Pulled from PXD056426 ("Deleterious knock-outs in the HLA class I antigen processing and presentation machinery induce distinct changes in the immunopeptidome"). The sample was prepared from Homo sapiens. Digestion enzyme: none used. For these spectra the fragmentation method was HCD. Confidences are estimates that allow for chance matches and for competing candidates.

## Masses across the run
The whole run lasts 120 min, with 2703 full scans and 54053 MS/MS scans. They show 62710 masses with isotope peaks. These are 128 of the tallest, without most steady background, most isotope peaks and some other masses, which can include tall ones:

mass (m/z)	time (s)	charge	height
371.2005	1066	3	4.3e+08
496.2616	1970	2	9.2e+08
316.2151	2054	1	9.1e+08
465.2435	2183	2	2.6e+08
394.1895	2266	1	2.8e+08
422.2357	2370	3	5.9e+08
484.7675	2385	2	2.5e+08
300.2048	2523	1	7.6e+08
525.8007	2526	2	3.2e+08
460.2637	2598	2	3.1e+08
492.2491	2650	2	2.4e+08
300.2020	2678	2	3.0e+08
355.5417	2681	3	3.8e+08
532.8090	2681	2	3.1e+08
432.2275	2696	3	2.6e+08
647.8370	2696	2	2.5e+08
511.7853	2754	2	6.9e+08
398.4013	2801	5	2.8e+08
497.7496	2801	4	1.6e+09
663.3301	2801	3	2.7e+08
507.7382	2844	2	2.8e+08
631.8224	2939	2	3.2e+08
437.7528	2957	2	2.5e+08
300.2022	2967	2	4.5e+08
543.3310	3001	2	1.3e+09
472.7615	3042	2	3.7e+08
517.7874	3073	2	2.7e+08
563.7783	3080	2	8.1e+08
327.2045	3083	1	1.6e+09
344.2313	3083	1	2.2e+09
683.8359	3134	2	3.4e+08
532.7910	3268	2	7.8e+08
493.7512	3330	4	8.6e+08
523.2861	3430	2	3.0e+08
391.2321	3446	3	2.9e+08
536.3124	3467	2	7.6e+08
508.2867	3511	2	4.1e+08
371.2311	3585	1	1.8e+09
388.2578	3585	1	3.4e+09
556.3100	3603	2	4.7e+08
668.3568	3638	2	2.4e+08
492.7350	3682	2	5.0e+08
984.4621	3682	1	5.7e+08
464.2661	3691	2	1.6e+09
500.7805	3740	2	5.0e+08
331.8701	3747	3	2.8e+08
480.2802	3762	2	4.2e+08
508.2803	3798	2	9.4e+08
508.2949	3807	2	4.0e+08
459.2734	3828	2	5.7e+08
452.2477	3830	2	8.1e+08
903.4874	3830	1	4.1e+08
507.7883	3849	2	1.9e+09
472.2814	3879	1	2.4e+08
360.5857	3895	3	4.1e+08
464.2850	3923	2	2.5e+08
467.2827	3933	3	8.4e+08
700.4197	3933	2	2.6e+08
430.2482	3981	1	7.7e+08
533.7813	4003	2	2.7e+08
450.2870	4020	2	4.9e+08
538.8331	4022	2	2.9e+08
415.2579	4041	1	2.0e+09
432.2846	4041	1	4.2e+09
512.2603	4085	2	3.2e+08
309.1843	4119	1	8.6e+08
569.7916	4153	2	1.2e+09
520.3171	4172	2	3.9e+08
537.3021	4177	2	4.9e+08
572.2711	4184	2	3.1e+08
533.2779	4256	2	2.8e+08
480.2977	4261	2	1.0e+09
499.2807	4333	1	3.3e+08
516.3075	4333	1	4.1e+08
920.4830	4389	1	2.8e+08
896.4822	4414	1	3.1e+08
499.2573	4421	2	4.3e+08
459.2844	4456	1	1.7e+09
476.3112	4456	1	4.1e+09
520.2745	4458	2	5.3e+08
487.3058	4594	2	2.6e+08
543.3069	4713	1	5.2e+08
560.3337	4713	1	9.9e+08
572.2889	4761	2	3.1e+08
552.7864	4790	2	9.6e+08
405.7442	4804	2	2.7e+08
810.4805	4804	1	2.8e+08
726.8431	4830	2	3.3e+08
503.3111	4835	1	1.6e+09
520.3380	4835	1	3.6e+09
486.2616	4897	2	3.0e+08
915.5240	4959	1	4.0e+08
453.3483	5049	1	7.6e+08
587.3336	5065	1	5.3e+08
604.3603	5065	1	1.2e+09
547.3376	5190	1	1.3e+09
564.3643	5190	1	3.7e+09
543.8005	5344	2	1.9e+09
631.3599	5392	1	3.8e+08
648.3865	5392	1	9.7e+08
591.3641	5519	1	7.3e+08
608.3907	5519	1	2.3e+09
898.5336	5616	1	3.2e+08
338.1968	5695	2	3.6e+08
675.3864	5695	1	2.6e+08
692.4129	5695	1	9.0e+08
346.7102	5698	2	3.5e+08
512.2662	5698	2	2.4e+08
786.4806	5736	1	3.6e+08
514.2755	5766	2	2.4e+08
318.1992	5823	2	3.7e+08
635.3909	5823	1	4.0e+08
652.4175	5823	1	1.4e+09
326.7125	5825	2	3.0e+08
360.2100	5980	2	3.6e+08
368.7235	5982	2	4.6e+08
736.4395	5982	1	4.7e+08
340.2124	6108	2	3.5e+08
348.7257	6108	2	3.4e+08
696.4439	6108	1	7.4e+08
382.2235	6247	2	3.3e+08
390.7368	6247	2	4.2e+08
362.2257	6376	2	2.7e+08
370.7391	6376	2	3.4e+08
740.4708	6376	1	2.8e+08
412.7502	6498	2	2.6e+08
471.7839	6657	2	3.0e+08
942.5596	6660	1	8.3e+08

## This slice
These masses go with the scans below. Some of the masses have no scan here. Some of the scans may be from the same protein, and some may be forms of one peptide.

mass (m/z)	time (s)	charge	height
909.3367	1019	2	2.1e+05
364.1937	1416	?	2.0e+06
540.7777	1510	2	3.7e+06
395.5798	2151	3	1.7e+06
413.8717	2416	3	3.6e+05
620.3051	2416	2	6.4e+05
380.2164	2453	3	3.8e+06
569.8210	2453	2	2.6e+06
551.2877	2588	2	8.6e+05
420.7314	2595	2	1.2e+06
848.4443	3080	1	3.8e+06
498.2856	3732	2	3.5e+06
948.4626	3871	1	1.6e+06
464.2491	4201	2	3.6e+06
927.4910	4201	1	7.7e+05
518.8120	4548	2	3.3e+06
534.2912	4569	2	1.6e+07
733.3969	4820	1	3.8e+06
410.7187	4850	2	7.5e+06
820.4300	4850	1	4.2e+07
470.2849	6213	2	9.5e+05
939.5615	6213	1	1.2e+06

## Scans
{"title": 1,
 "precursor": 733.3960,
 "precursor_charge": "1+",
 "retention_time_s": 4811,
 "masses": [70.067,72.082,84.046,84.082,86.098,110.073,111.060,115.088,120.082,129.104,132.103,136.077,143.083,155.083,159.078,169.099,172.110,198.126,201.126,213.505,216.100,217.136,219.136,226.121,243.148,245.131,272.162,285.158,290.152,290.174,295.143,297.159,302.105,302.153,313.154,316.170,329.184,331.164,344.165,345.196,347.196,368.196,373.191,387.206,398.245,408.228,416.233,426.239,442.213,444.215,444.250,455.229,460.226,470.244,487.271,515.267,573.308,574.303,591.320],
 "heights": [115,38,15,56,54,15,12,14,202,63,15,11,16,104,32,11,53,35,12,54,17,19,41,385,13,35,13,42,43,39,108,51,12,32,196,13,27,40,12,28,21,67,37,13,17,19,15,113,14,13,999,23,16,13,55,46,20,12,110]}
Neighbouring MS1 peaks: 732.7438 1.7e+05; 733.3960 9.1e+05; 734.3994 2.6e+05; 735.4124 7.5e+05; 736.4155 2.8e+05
Peptide: AAFPGASL (prob. 95%) or AAFPQSL (prob. 5%)
Protein: DAZ-associated protein 2 (DAZAP2, Q15038)
Peak labels (top candidate): 132.10 (y1) | 219.14 (y2) | 290.17 (y3) | 347.20 (y4) | 444.25 (y5) | 591.32 (y6) | 143.08 (b2) | 290.15 (b3) | 387.21 (b4) | 515.27 (b6) | 201.13 (y2-H2O) | 272.16 (y3-H2O) | 329.18 (y4-H2O) | 426.24 (y5-H2O) | 573.31 (y6-H2O) | 115.09 (a2) | 487.27 (a6) | 155.08 (int. PG) | 159.08 (int. AS) | 216.10 (int. GAS) | 217.14 (int. FP-CO) | 226.12 (int. PGA) | 245.13 (int. FP) | 302.15 (int. FPG) | 313.15 (int. PGAS) | 316.17 (int. AFP) | 373.19 (int. AFPG) | 70.07 (immonium P) | 86.10 (immonium L/I) | 120.08 (immonium F) | 574.30 (y6-H2O isotope)

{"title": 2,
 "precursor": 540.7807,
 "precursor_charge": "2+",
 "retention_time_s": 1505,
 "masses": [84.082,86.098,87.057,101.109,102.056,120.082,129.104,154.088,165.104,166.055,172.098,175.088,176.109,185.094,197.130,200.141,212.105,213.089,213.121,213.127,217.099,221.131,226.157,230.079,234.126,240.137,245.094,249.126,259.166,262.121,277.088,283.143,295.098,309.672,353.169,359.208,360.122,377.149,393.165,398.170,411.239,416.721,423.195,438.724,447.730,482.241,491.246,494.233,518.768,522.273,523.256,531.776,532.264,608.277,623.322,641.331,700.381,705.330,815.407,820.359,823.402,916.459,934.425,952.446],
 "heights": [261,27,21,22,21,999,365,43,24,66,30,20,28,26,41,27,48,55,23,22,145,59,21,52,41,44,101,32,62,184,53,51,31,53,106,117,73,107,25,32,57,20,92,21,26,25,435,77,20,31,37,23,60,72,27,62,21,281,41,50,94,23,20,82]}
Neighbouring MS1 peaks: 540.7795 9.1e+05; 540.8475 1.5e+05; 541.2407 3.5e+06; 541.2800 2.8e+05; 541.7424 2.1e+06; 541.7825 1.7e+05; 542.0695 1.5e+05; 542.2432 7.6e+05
Peptide: KENSAKKEM[+15.9949] (prob. 50%) or KEAETRAEF (prob. 35%)
Peak labels (top candidate): 166.06 (y1) | 295.10 (y2) | 423.20 (y3) | 823.40 (y7) | 952.45 (y8) | 277.09 (y2-H2O) | 934.43 (y8-H2O) | 240.14 (b2-H2O) | 641.33 (b6-NH3) | 101.11 (a1) | 531.78 (precursor-H2O²⁺) | 532.26 (precursor-NH3²⁺) | 84.08 (immonium K-NH3) | 87.06 (immonium N) | 102.06 (immonium E)

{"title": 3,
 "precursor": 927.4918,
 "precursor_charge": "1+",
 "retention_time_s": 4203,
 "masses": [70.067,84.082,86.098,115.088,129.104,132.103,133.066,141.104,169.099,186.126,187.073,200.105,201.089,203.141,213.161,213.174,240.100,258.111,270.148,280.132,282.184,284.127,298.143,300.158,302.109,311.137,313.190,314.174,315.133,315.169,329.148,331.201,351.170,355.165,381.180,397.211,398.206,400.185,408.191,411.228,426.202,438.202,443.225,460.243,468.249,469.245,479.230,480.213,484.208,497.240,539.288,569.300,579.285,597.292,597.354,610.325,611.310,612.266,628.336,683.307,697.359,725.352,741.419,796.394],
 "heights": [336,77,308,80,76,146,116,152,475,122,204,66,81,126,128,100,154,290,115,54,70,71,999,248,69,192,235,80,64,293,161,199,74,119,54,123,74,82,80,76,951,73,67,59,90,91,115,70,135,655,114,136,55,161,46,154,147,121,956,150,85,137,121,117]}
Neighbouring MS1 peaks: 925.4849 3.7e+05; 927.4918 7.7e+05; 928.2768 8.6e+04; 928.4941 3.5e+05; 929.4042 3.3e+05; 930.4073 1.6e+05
Peptide: GELPAEQAI (prob. 99%)
Protein: Ubiquitin carboxyl-terminal hydrolase 9X (USP9X, Q93008) (or a close relative)
Peak labels: 132.10 (y1) | 203.14 (y2) | 331.20 (y3) | 460.24 (y4) | 628.34 (y6) | 741.42 (y7) | 187.07 (b2) | 300.16 (b3) | 397.21 (b4) | 468.25 (b5) | 597.29 (b6) | 725.35 (b7) | 796.39 (b8) | 313.19 (y3-H2O) | 610.33 (y6-H2O) | 611.31 (y6-NH3) | 579.29 (b6-H2O) | 569.30 (a6) | 697.36 (a7) | 280.13 (int. PAE-H2O) | 282.18 (int. LPA) | 298.14 (int. PAE) | 311.14 (int. AEQ-H2O) | 329.15 (int. AEQ) | 400.19 (int. AEQA) | 411.23 (int. ELPA) | 426.20 (int. PAEQ) | 497.24 (int. PAEQA) | 70.07 (immonium P) | 86.10 (immonium L/I)

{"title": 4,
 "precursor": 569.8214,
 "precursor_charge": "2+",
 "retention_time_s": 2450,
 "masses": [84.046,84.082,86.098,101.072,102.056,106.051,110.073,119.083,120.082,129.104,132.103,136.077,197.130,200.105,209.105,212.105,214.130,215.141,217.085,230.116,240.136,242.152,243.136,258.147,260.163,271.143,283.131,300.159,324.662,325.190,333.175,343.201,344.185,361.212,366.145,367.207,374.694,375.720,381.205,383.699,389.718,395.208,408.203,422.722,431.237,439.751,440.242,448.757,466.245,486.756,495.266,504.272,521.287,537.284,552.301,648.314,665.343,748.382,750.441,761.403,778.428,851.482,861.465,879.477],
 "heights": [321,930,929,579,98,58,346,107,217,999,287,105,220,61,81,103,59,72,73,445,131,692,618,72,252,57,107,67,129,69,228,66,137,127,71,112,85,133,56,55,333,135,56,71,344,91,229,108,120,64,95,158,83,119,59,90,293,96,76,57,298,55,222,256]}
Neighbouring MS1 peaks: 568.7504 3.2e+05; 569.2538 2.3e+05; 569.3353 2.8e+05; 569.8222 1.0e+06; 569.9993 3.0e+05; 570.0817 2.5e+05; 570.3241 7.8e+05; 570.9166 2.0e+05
Peptide: KEHAAQLTQL (prob. 99%)
Protein: Homeobox protein ARX (ARX, Q96QS3)
Peak labels: 132.10 (y1) | 260.16 (y2) | 361.21 (y3) | 258.15 (b2) | 395.21 (b3) | 466.25 (b4) | 537.28 (b5) | 665.34 (b6) | 333.18 (b6²⁺) | 778.43 (b7) | 389.72 (b7²⁺) | 879.48 (b8) | 440.24 (b8²⁺) | 504.27 (b9²⁺) | 242.15 (y2-H2O) | 243.14 (y2-NH3) | 343.20 (y3-H2O) | 344.19 (y3-NH3) | 240.14 (b2-H2O) | 648.31 (b6-NH3) | 324.66 (b6-NH3²⁺) | 761.40 (b7-NH3) | 381.21 (b7-NH3²⁺) | 861.47 (b8-H2O) | 431.24 (b8-H2O²⁺) | 495.27 (b9-H2O²⁺) | 750.44 (a7) | 851.48 (a8) | 197.13 (int. LT-H2O) | 200.11 (int. AQ) | 209.11 (int. HA) | 212.11 (int. TQ-H2O) | 215.14 (int. LT) | 230.12 (int. TQ) | 271.14 (int. AAQ) | 408.20 (int. HAAQ) | 84.05 (immonium E-H2O) | 84.08 (immonium K-NH3) | 86.10 (immonium L/I) | 101.07 (immonium Q) | 102.06 (immonium E) | 110.07 (immonium H)

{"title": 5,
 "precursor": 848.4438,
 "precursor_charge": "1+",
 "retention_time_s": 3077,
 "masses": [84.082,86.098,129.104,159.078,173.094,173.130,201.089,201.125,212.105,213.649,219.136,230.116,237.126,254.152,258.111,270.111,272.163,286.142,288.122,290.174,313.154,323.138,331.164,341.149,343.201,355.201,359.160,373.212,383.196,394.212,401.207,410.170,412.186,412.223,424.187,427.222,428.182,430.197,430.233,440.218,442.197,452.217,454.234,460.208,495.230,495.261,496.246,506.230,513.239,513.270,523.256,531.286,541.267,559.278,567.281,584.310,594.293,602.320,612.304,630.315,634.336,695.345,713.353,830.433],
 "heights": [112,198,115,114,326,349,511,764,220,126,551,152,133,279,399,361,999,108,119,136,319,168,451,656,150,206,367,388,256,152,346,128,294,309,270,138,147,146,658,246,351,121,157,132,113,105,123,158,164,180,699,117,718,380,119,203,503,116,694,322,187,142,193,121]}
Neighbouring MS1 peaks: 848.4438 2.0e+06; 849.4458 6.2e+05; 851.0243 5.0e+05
Peptide: SLAEGTATV (prob. 98%)
Protein: Copper-transporting ATPase 2 (ATP7B, P35670)
Peak labels: 219.14 (y2) | 290.17 (y3) | 201.13 (b2) | 272.16 (b3) | 401.21 (b4) | 559.28 (b6) | 630.32 (b7) | 373.21 (y4-H2O) | 430.23 (y5-H2O) | 383.20 (b4-H2O) | 440.22 (b5-H2O) | 541.27 (b6-H2O) | 612.30 (b7-H2O) | 713.35 (b8-H2O) | 173.13 (a2) | 531.29 (a6) | 602.32 (a7) | 830.43 (precursor-H2O) | 159.08 (int. GT) | 173.09 (int. TA) | 201.09 (int. AE) | 212.11 (int. GTA-H2O) | 230.12 (int. GTA) | 258.11 (int. AEG) | 270.11 (int. EGT-H2O) | 288.12 (int. EGT) | 331.16 (int. GTAT) | 359.16 (int. AEGT) | 86.10 (immonium L/I)

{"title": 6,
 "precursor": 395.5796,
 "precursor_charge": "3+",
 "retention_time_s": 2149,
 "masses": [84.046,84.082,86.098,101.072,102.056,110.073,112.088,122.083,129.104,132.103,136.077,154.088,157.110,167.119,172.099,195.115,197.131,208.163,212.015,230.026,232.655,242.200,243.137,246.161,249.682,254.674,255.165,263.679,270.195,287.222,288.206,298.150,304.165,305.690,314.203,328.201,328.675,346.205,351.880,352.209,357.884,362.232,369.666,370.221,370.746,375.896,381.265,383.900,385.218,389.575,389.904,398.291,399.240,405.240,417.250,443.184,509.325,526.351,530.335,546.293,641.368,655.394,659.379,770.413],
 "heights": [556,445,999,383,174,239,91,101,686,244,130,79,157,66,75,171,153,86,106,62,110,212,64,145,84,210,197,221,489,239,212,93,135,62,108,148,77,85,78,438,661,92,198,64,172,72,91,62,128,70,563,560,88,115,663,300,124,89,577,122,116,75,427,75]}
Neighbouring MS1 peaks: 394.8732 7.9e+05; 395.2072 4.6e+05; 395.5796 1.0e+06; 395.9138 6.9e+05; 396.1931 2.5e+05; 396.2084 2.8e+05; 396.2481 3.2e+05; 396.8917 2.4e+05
Peptide: RLKQEIERL (prob. 99%)
Protein: DNA damage-inducible transcript 3 protein (DDIT3, P35638)
Peak labels: 132.10 (y1) | 288.21 (y2) | 417.25 (y3) | 530.34 (y4) | 659.38 (y5) | 270.20 (b2) | 398.29 (b3) | 526.35 (b4) | 263.68 (b4²⁺) | 655.39 (b5) | 328.20 (b5²⁺) | 399.24 (y3-H2O) | 641.37 (y5-H2O) | 770.41 (y6-NH3) | 385.22 (y6-H2O²⁺) | 381.27 (b3-NH3) | 509.33 (b4-NH3) | 254.67 (b4-H2O²⁺) | 255.17 (b4-NH3²⁺) | 242.20 (a2) | 389.58 (precursor-H2O³⁺) | 389.90 (precursor-NH3³⁺) | 243.14 (int. EI) | 84.05 (immonium E-H2O) | 84.08 (immonium K-NH3) | 86.10 (immonium L/I) | 101.07 (immonium Q) | 102.06 (immonium E) | 112.09 (immonium R-NH3)

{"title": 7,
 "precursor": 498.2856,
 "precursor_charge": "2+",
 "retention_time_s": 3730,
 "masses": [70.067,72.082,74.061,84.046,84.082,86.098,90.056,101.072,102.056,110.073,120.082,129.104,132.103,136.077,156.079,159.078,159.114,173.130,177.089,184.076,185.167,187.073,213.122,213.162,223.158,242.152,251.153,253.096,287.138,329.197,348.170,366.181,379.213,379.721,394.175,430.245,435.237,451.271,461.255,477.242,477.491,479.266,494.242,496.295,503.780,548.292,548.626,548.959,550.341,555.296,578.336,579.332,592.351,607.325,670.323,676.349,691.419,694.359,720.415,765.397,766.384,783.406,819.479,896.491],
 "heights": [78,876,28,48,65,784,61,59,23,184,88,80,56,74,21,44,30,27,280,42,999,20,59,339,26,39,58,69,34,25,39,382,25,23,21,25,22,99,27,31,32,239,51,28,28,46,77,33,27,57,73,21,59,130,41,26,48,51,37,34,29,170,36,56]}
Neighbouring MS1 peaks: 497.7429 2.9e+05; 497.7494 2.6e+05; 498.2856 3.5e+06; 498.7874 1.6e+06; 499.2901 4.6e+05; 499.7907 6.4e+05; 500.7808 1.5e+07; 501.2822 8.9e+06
Peptide: VLLDHIQSA (prob. 99%)
Protein: Protein MON2 homolog (MON2, Q7Z3U7)
Peak labels: 90.06 (y1) | 177.09 (y2) | 555.30 (y5) | 670.32 (y6) | 783.41 (y7) | 896.49 (y8) | 213.16 (b2) | 578.34 (b5) | 691.42 (b6) | 819.48 (b7) | 159.08 (y2-H2O) | 287.14 (y3-H2O) | 765.40 (y7-H2O) | 766.38 (y7-NH3) | 185.17 (a2) | 550.34 (a5) | 223.16 (int. HI-CO) | 242.15 (int. IQ) | 251.15 (int. HI) | 253.10 (int. DH) | 366.18 (int. LDH) | 379.21 (int. HIQ) | 479.27 (int. LLDH) | 494.24 (int. DHIQ) | 72.08 (immonium V) | 84.05 (immonium Q-NH3) | 86.10 (immonium L/I) | 101.07 (immonium Q) | 110.07 (immonium H) | 579.33 (b5 isotope)

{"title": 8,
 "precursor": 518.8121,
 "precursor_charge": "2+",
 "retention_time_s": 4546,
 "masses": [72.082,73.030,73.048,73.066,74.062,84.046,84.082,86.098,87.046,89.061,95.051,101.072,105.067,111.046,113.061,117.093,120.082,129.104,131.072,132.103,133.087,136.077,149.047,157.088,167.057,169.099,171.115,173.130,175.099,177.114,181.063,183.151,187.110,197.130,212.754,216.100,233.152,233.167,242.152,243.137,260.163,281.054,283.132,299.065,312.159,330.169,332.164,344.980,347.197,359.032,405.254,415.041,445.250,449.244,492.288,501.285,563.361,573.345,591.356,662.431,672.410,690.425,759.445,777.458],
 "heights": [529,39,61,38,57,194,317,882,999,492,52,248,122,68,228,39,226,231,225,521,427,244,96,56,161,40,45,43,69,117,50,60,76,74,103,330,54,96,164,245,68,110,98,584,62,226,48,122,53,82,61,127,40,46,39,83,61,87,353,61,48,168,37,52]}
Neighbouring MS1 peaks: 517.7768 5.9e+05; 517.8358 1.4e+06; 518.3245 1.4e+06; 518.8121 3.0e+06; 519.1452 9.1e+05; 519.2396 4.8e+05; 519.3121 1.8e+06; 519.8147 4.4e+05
Peptide: KLYSVVSQL (prob. 99%)
Protein: Ubiquitin carboxyl-terminal hydrolase 9X (USP9X, Q93008) (or a close relative)
Peak labels: 132.10 (y1) | 260.16 (y2) | 347.20 (y3) | 405.25 (b3) | 492.29 (b4) | 591.36 (b5) | 690.43 (b6) | 777.46 (b7) | 242.15 (y2-H2O) | 243.14 (y2-NH3) | 330.17 (y3-NH3) | 573.35 (b5-H2O) | 672.41 (b6-H2O) | 759.45 (b7-H2O) | 563.36 (a5) | 662.43 (a6) | 449.24 (int. YSVV) | 72.08 (immonium V) | 84.05 (immonium Q-NH3) | 84.08 (immonium K-NH3) | 86.10 (immonium L/I) | 101.07 (immonium Q) | 136.08 (immonium Y)

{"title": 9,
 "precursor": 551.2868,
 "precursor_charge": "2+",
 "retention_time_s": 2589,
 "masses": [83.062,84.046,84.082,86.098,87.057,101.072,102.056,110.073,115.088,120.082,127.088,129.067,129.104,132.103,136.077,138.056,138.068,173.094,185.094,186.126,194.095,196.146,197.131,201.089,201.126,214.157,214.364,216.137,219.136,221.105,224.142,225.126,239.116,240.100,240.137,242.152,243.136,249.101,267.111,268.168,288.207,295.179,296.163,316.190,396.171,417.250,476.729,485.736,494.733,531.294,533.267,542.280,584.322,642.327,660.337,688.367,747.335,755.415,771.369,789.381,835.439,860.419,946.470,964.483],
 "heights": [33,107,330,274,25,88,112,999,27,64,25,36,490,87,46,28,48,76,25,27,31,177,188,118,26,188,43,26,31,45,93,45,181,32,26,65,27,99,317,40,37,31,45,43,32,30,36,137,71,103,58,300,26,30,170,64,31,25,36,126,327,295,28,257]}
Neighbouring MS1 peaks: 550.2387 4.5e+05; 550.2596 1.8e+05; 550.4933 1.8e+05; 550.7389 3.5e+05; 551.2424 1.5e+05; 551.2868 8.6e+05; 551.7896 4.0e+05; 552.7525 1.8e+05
Peptide: QLAEENERL (prob. 99%)
Protein: DNA damage-inducible transcript 3 protein (DDIT3, P35638)
Peak labels: 132.10 (y1) | 288.21 (y2) | 417.25 (y3) | 531.29 (y4) | 660.34 (y5) | 789.38 (y6) | 860.42 (y7) | 242.15 (b2) | 485.74 (b8²⁺) | 642.33 (y5-H2O) | 771.37 (y6-H2O) | 224.14 (b2-H2O) | 225.13 (b2-NH3) | 295.18 (b3-H2O) | 296.16 (b3-NH3) | 476.73 (b8-H2O²⁺) | 101.07 (a1) | 214.16 (a2) | 542.28 (precursor-H2O²⁺) | 84.05 (immonium E-H2O) | 86.10 (immonium L/I) | 87.06 (immonium N) | 102.06 (immonium E)
Probable second peptide in the scan: HEFSREPSL [z=2] - 219.14 (y2) | 267.11 (b2) | 316.19 (y3) | 688.37 (y6) | 835.44 (y7) | 964.48 (y8)

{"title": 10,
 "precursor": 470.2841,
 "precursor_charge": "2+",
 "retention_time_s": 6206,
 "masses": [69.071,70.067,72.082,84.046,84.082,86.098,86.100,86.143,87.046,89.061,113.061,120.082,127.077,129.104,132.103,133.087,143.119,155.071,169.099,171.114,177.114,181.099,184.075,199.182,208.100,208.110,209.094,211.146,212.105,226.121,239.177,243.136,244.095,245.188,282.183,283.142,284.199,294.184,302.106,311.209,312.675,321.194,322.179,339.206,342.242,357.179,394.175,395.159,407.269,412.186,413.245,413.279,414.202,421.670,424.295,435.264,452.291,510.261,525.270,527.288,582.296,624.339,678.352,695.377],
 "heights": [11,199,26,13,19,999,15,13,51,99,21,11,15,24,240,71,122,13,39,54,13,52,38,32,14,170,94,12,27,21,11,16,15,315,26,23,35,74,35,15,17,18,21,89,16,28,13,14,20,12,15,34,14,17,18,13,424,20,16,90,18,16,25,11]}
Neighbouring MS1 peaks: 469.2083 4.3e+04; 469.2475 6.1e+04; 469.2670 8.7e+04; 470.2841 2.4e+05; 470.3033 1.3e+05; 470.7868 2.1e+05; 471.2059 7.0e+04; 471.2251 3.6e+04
Peptide: GLIENPALL (prob. 99%)
Protein: NADH dehydrogenase [ubiquinone] 1 beta subcomplex subunit 4 (NDUFB4, O95168)
Peak labels: 132.10 (y1) | 245.19 (y2) | 413.28 (y4) | 171.11 (b2) | 284.20 (b3) | 413.25 (b4) | 527.29 (b5) | 624.34 (b6) | 695.38 (b7) | 510.26 (b5-NH3) | 678.35 (b7-NH3) | 143.12 (a2) | 169.10 (int. PA) | 212.11 (int. NP) | 243.14 (int. IE) | 244.10 (int. EN) | 282.18 (int. PAL) | 283.14 (int. NPA) | 357.18 (int. IEN) | 412.19 (int. ENPA) | 70.07 (immonium P) | 84.05 (immonium E-H2O) | 86.10 (immonium L/I)

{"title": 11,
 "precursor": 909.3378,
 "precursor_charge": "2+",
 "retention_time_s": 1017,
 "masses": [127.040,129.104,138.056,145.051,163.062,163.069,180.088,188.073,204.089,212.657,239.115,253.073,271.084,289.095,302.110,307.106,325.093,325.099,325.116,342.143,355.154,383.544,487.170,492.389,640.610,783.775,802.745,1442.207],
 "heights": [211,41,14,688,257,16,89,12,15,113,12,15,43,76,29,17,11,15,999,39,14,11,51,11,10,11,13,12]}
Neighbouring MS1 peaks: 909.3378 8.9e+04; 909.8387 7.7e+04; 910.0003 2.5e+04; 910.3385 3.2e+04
Peptide: no peptide assigned

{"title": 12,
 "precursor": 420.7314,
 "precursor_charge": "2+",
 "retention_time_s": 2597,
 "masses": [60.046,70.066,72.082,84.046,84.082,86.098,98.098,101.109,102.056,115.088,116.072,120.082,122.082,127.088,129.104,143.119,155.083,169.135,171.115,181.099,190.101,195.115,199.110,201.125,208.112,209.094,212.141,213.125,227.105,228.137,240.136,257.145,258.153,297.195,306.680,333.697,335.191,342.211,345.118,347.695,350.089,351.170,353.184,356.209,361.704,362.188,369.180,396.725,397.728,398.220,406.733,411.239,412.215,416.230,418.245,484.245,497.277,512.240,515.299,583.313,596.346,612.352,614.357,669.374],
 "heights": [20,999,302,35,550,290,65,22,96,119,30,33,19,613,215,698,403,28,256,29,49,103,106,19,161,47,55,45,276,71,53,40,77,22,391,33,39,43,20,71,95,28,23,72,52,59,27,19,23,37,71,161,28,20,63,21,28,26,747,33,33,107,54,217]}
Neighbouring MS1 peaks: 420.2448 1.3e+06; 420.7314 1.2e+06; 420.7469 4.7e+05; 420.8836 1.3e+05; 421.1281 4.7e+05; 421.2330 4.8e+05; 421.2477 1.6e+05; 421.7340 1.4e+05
Peptide: unidentified
Several fragments fit a peptide of similar m/z: GLGPPGRSV [z=2] - 171.12 (b2) | 228.14 (b3) | 418.25 (y4) | 515.30 (y5) | 612.35 (y6) | 669.37 (y7)

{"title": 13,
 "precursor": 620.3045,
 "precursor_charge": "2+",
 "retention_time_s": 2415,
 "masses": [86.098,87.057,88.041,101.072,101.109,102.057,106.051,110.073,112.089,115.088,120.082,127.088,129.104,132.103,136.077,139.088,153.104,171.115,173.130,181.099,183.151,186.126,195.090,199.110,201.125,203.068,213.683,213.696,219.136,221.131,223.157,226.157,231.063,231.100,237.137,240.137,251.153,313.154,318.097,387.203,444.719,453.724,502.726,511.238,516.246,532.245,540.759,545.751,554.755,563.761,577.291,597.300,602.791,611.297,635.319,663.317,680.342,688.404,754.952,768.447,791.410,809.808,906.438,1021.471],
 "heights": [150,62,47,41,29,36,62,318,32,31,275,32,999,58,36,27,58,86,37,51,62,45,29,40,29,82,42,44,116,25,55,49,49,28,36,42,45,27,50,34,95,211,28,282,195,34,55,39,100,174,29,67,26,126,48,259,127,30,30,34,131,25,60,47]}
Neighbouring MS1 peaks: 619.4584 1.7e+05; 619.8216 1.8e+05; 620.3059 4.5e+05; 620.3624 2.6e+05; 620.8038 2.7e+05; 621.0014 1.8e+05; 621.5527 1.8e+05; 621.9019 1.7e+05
Peptide: RETEFKDDSL (prob. 99%)
Protein: CD2-associated protein (CD2AP, Q9Y5K6)
Peak labels: 132.10 (y1) | 219.14 (y2) | 577.29 (y5) | 387.20 (b3) | 516.25 (b4) | 663.32 (b5) | 791.41 (b6) | 906.44 (b7) | 453.72 (b7²⁺) | 1021.47 (b8) | 511.24 (b8²⁺) | 554.76 (b9²⁺) | 201.13 (y2-H2O) | 444.72 (b7-H2O²⁺) | 502.73 (b8-NH3²⁺) | 545.75 (b9-H2O²⁺) | 635.32 (a5) | 611.30 (precursor-H2O²⁺) | 203.07 (int. DS) | 231.06 (int. DD) | 231.10 (int. ET) | 318.10 (int. DDS) | 86.10 (immonium L/I) | 88.04 (immonium D) | 101.11 (immonium K) | 102.06 (immonium E) | 112.09 (immonium R-NH3) | 120.08 (immonium F)

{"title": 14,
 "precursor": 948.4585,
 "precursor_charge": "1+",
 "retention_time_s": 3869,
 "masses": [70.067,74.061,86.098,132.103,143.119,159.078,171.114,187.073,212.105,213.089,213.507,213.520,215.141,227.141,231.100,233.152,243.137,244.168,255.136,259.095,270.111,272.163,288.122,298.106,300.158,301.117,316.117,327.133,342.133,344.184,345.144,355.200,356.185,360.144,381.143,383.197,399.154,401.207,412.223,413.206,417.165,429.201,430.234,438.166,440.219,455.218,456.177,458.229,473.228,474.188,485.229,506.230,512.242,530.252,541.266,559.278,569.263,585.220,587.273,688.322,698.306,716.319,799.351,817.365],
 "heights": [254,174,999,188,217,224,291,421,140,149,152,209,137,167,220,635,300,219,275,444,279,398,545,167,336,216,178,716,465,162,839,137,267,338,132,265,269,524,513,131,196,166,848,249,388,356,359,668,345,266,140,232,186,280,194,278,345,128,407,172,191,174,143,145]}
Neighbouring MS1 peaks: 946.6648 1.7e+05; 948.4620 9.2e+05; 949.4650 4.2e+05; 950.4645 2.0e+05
Peptide: GETGIEETI (prob. 90%)
Protein: Ubiquitin carboxyl-terminal hydrolase 9X (USP9X, Q93008)
Peak labels: 132.10 (y1) | 233.15 (y2) | 187.07 (b2) | 288.12 (b3) | 345.14 (b4) | 458.23 (b5) | 587.27 (b6) | 716.32 (b7) | 817.37 (b8) | 215.14 (y2-H2O) | 344.18 (y3-H2O) | 473.23 (y4-H2O) | 327.13 (b4-H2O) | 440.22 (b5-H2O) | 569.26 (b6-H2O) | 698.31 (b7-H2O) | 799.35 (b8-H2O) | 159.08 (a2) | 430.23 (a5) | 559.28 (a6) | 688.32 (a7) | 272.16 (int. TGI) | 300.16 (int. GIE) | 342.13 (int. EET-H2O) | 360.14 (int. EET) | 401.21 (int. ETGI) | 429.20 (int. GIEE) | 74.06 (immonium T) | 86.10 (immonium L/I)

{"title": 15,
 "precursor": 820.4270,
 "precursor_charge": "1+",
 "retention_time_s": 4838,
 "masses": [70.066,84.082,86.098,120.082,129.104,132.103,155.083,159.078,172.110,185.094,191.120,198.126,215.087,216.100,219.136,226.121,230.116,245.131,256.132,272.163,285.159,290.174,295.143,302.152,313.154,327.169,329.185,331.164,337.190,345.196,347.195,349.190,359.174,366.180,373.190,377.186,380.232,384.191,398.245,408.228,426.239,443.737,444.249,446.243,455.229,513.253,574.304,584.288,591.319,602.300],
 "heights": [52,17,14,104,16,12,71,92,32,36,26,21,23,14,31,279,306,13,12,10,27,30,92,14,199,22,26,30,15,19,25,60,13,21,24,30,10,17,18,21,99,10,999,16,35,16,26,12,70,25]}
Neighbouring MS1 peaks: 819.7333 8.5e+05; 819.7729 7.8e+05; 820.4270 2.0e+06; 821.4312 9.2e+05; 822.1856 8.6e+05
Compared with scan 1, the neutral mass is about 87.03 Da heavier. Shared peaks include that scan's y1, y2, y3, y4, y5 and y6. Moved by the same mass: scan 1's b2 to 230.12 (b3 here), b3 to 377.19 (b4 here), b6 to 602.30 (b7 here).
Peptide: SAAFPGASL (prob. 99%)
Protein: DAZ-associated protein 2 (DAZAP2, Q15038)
Peak labels: 132.10 (y1) | 219.14 (y2) | 290.17 (y3) | 347.20 (y4) | 444.25 (y5) | 591.32 (y6) | 159.08 (b2) | 230.12 (b3) | 377.19 (b4) | 602.30 (b7) | 272.16 (y3-H2O) | 329.19 (y4-H2O) | 426.24 (y5-H2O) | 359.17 (b4-H2O) | 513.25 (b6-H2O) | 584.29 (b7-H2O) | 349.19 (a4) | 574.30 (a7) | 155.08 (int. PG) | 216.10 (int. GAS) | 226.12 (int. PGA) | 245.13 (int. FP) | 302.15 (int. FPG) | 313.15 (int. PGAS) | 373.19 (int. AFPG) | 70.07 (immonium P) | 86.10 (immonium L/I) | 120.08 (immonium F)

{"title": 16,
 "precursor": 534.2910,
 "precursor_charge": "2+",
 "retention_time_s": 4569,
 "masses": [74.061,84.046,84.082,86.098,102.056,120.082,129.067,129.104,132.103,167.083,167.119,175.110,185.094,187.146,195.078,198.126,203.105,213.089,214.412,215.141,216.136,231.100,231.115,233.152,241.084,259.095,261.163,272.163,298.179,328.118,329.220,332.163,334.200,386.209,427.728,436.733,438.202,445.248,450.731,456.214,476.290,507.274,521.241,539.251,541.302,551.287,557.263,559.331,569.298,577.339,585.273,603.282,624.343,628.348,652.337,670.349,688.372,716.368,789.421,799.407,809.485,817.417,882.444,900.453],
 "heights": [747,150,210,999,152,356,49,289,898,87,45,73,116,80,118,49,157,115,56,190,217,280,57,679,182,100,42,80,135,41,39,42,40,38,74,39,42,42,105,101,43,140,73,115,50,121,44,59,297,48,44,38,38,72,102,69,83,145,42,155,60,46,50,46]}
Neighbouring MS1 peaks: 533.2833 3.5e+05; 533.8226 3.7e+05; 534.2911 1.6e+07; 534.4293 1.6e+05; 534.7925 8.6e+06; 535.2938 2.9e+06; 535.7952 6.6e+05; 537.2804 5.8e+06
Peptide: EESKIFTTL (prob. 99%)
Protein: DNA damage-inducible transcript 3 protein (DDIT3, P35638)
Peak labels: 132.10 (y1) | 233.15 (y2) | 334.20 (y3) | 809.49 (y7) | 259.10 (b2) | 215.14 (y2-H2O) | 241.08 (b2-H2O) | 328.12 (b3-H2O) | 456.21 (b4-H2O) | 569.30 (b5-H2O) | 716.37 (b6-H2O) | 817.42 (b7-H2O) | 102.06 (a1) | 231.10 (a2) | 175.11 (int. TT-CO) | 185.09 (int. TT-H2O) | 198.13 (int. SK-H2O) | 203.11 (int. TT) | 216.14 (int. SK) | 261.16 (int. IF) | 329.22 (int. SKI) | 476.29 (int. SKIF) | 74.06 (immonium T) | 84.05 (immonium E-H2O) | 84.08 (immonium K-NH3) | 86.10 (immonium L/I) | 120.08 (immonium F)

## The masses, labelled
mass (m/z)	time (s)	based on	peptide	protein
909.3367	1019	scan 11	unlabelled	-
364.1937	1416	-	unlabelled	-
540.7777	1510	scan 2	KENSAKKEM[+15.9949] (only a guess)	-
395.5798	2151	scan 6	RLKQEIERL	DDIT3
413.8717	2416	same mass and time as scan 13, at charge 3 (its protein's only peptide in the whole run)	RETEFKDDSL	CD2AP (rests on one peptide)
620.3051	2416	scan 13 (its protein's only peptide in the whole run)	RETEFKDDSL	CD2AP (rests on one peptide)
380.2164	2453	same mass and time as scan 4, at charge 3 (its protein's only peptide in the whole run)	KEHAAQLTQL	ARX (rests on one peptide)
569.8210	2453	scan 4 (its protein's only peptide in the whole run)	KEHAAQLTQL	ARX (rests on one peptide)
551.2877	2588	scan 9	QLAEENERL	DDIT3
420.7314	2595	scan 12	unlabelled	-
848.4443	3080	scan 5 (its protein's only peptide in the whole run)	SLAEGTATV	ATP7B (rests on one peptide)
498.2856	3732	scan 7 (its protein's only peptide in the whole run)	VLLDHIQSA	MON2 (rests on one peptide)
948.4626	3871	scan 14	GETGIEETI	USP9X
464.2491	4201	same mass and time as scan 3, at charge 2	GELPAEQAI	USP9X (or a close relative)
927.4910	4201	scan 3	GELPAEQAI	USP9X (or a close relative)
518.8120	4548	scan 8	KLYSVVSQL	USP9X (or a close relative)
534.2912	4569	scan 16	EESKIFTTL	DDIT3
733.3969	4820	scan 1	AAFPGASL	DAZAP2
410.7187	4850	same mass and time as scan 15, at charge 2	SAAFPGASL	DAZAP2
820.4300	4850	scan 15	SAAFPGASL	DAZAP2
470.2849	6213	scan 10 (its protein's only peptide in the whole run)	GLIENPALL	NDUFB4 (rests on one peptide)
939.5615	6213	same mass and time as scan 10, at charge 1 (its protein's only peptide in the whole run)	GLIENPALL	NDUFB4 (rests on one peptide)

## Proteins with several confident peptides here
- Scans 1 and 15: 2 peptides of DAZ-associated protein 2 (DAZAP2, Q15038). These scans cover residues 62-70 of its 168 residues.
- Scans 3, 8 and 14: 3 peptides of Ubiquitin carboxyl-terminal hydrolase 9X (USP9X, Q93008). These scans cover residues 1418-1426, 1481-1489 and 2227-2235 of its 2554 residues. 2 of the peptides could also come from a close relative.
- Scans 6, 9 and 16: 3 peptides of DNA damage-inducible transcript 3 protein (DDIT3, P35638). These scans cover residues 47-55 and 133-148 of its 169 residues.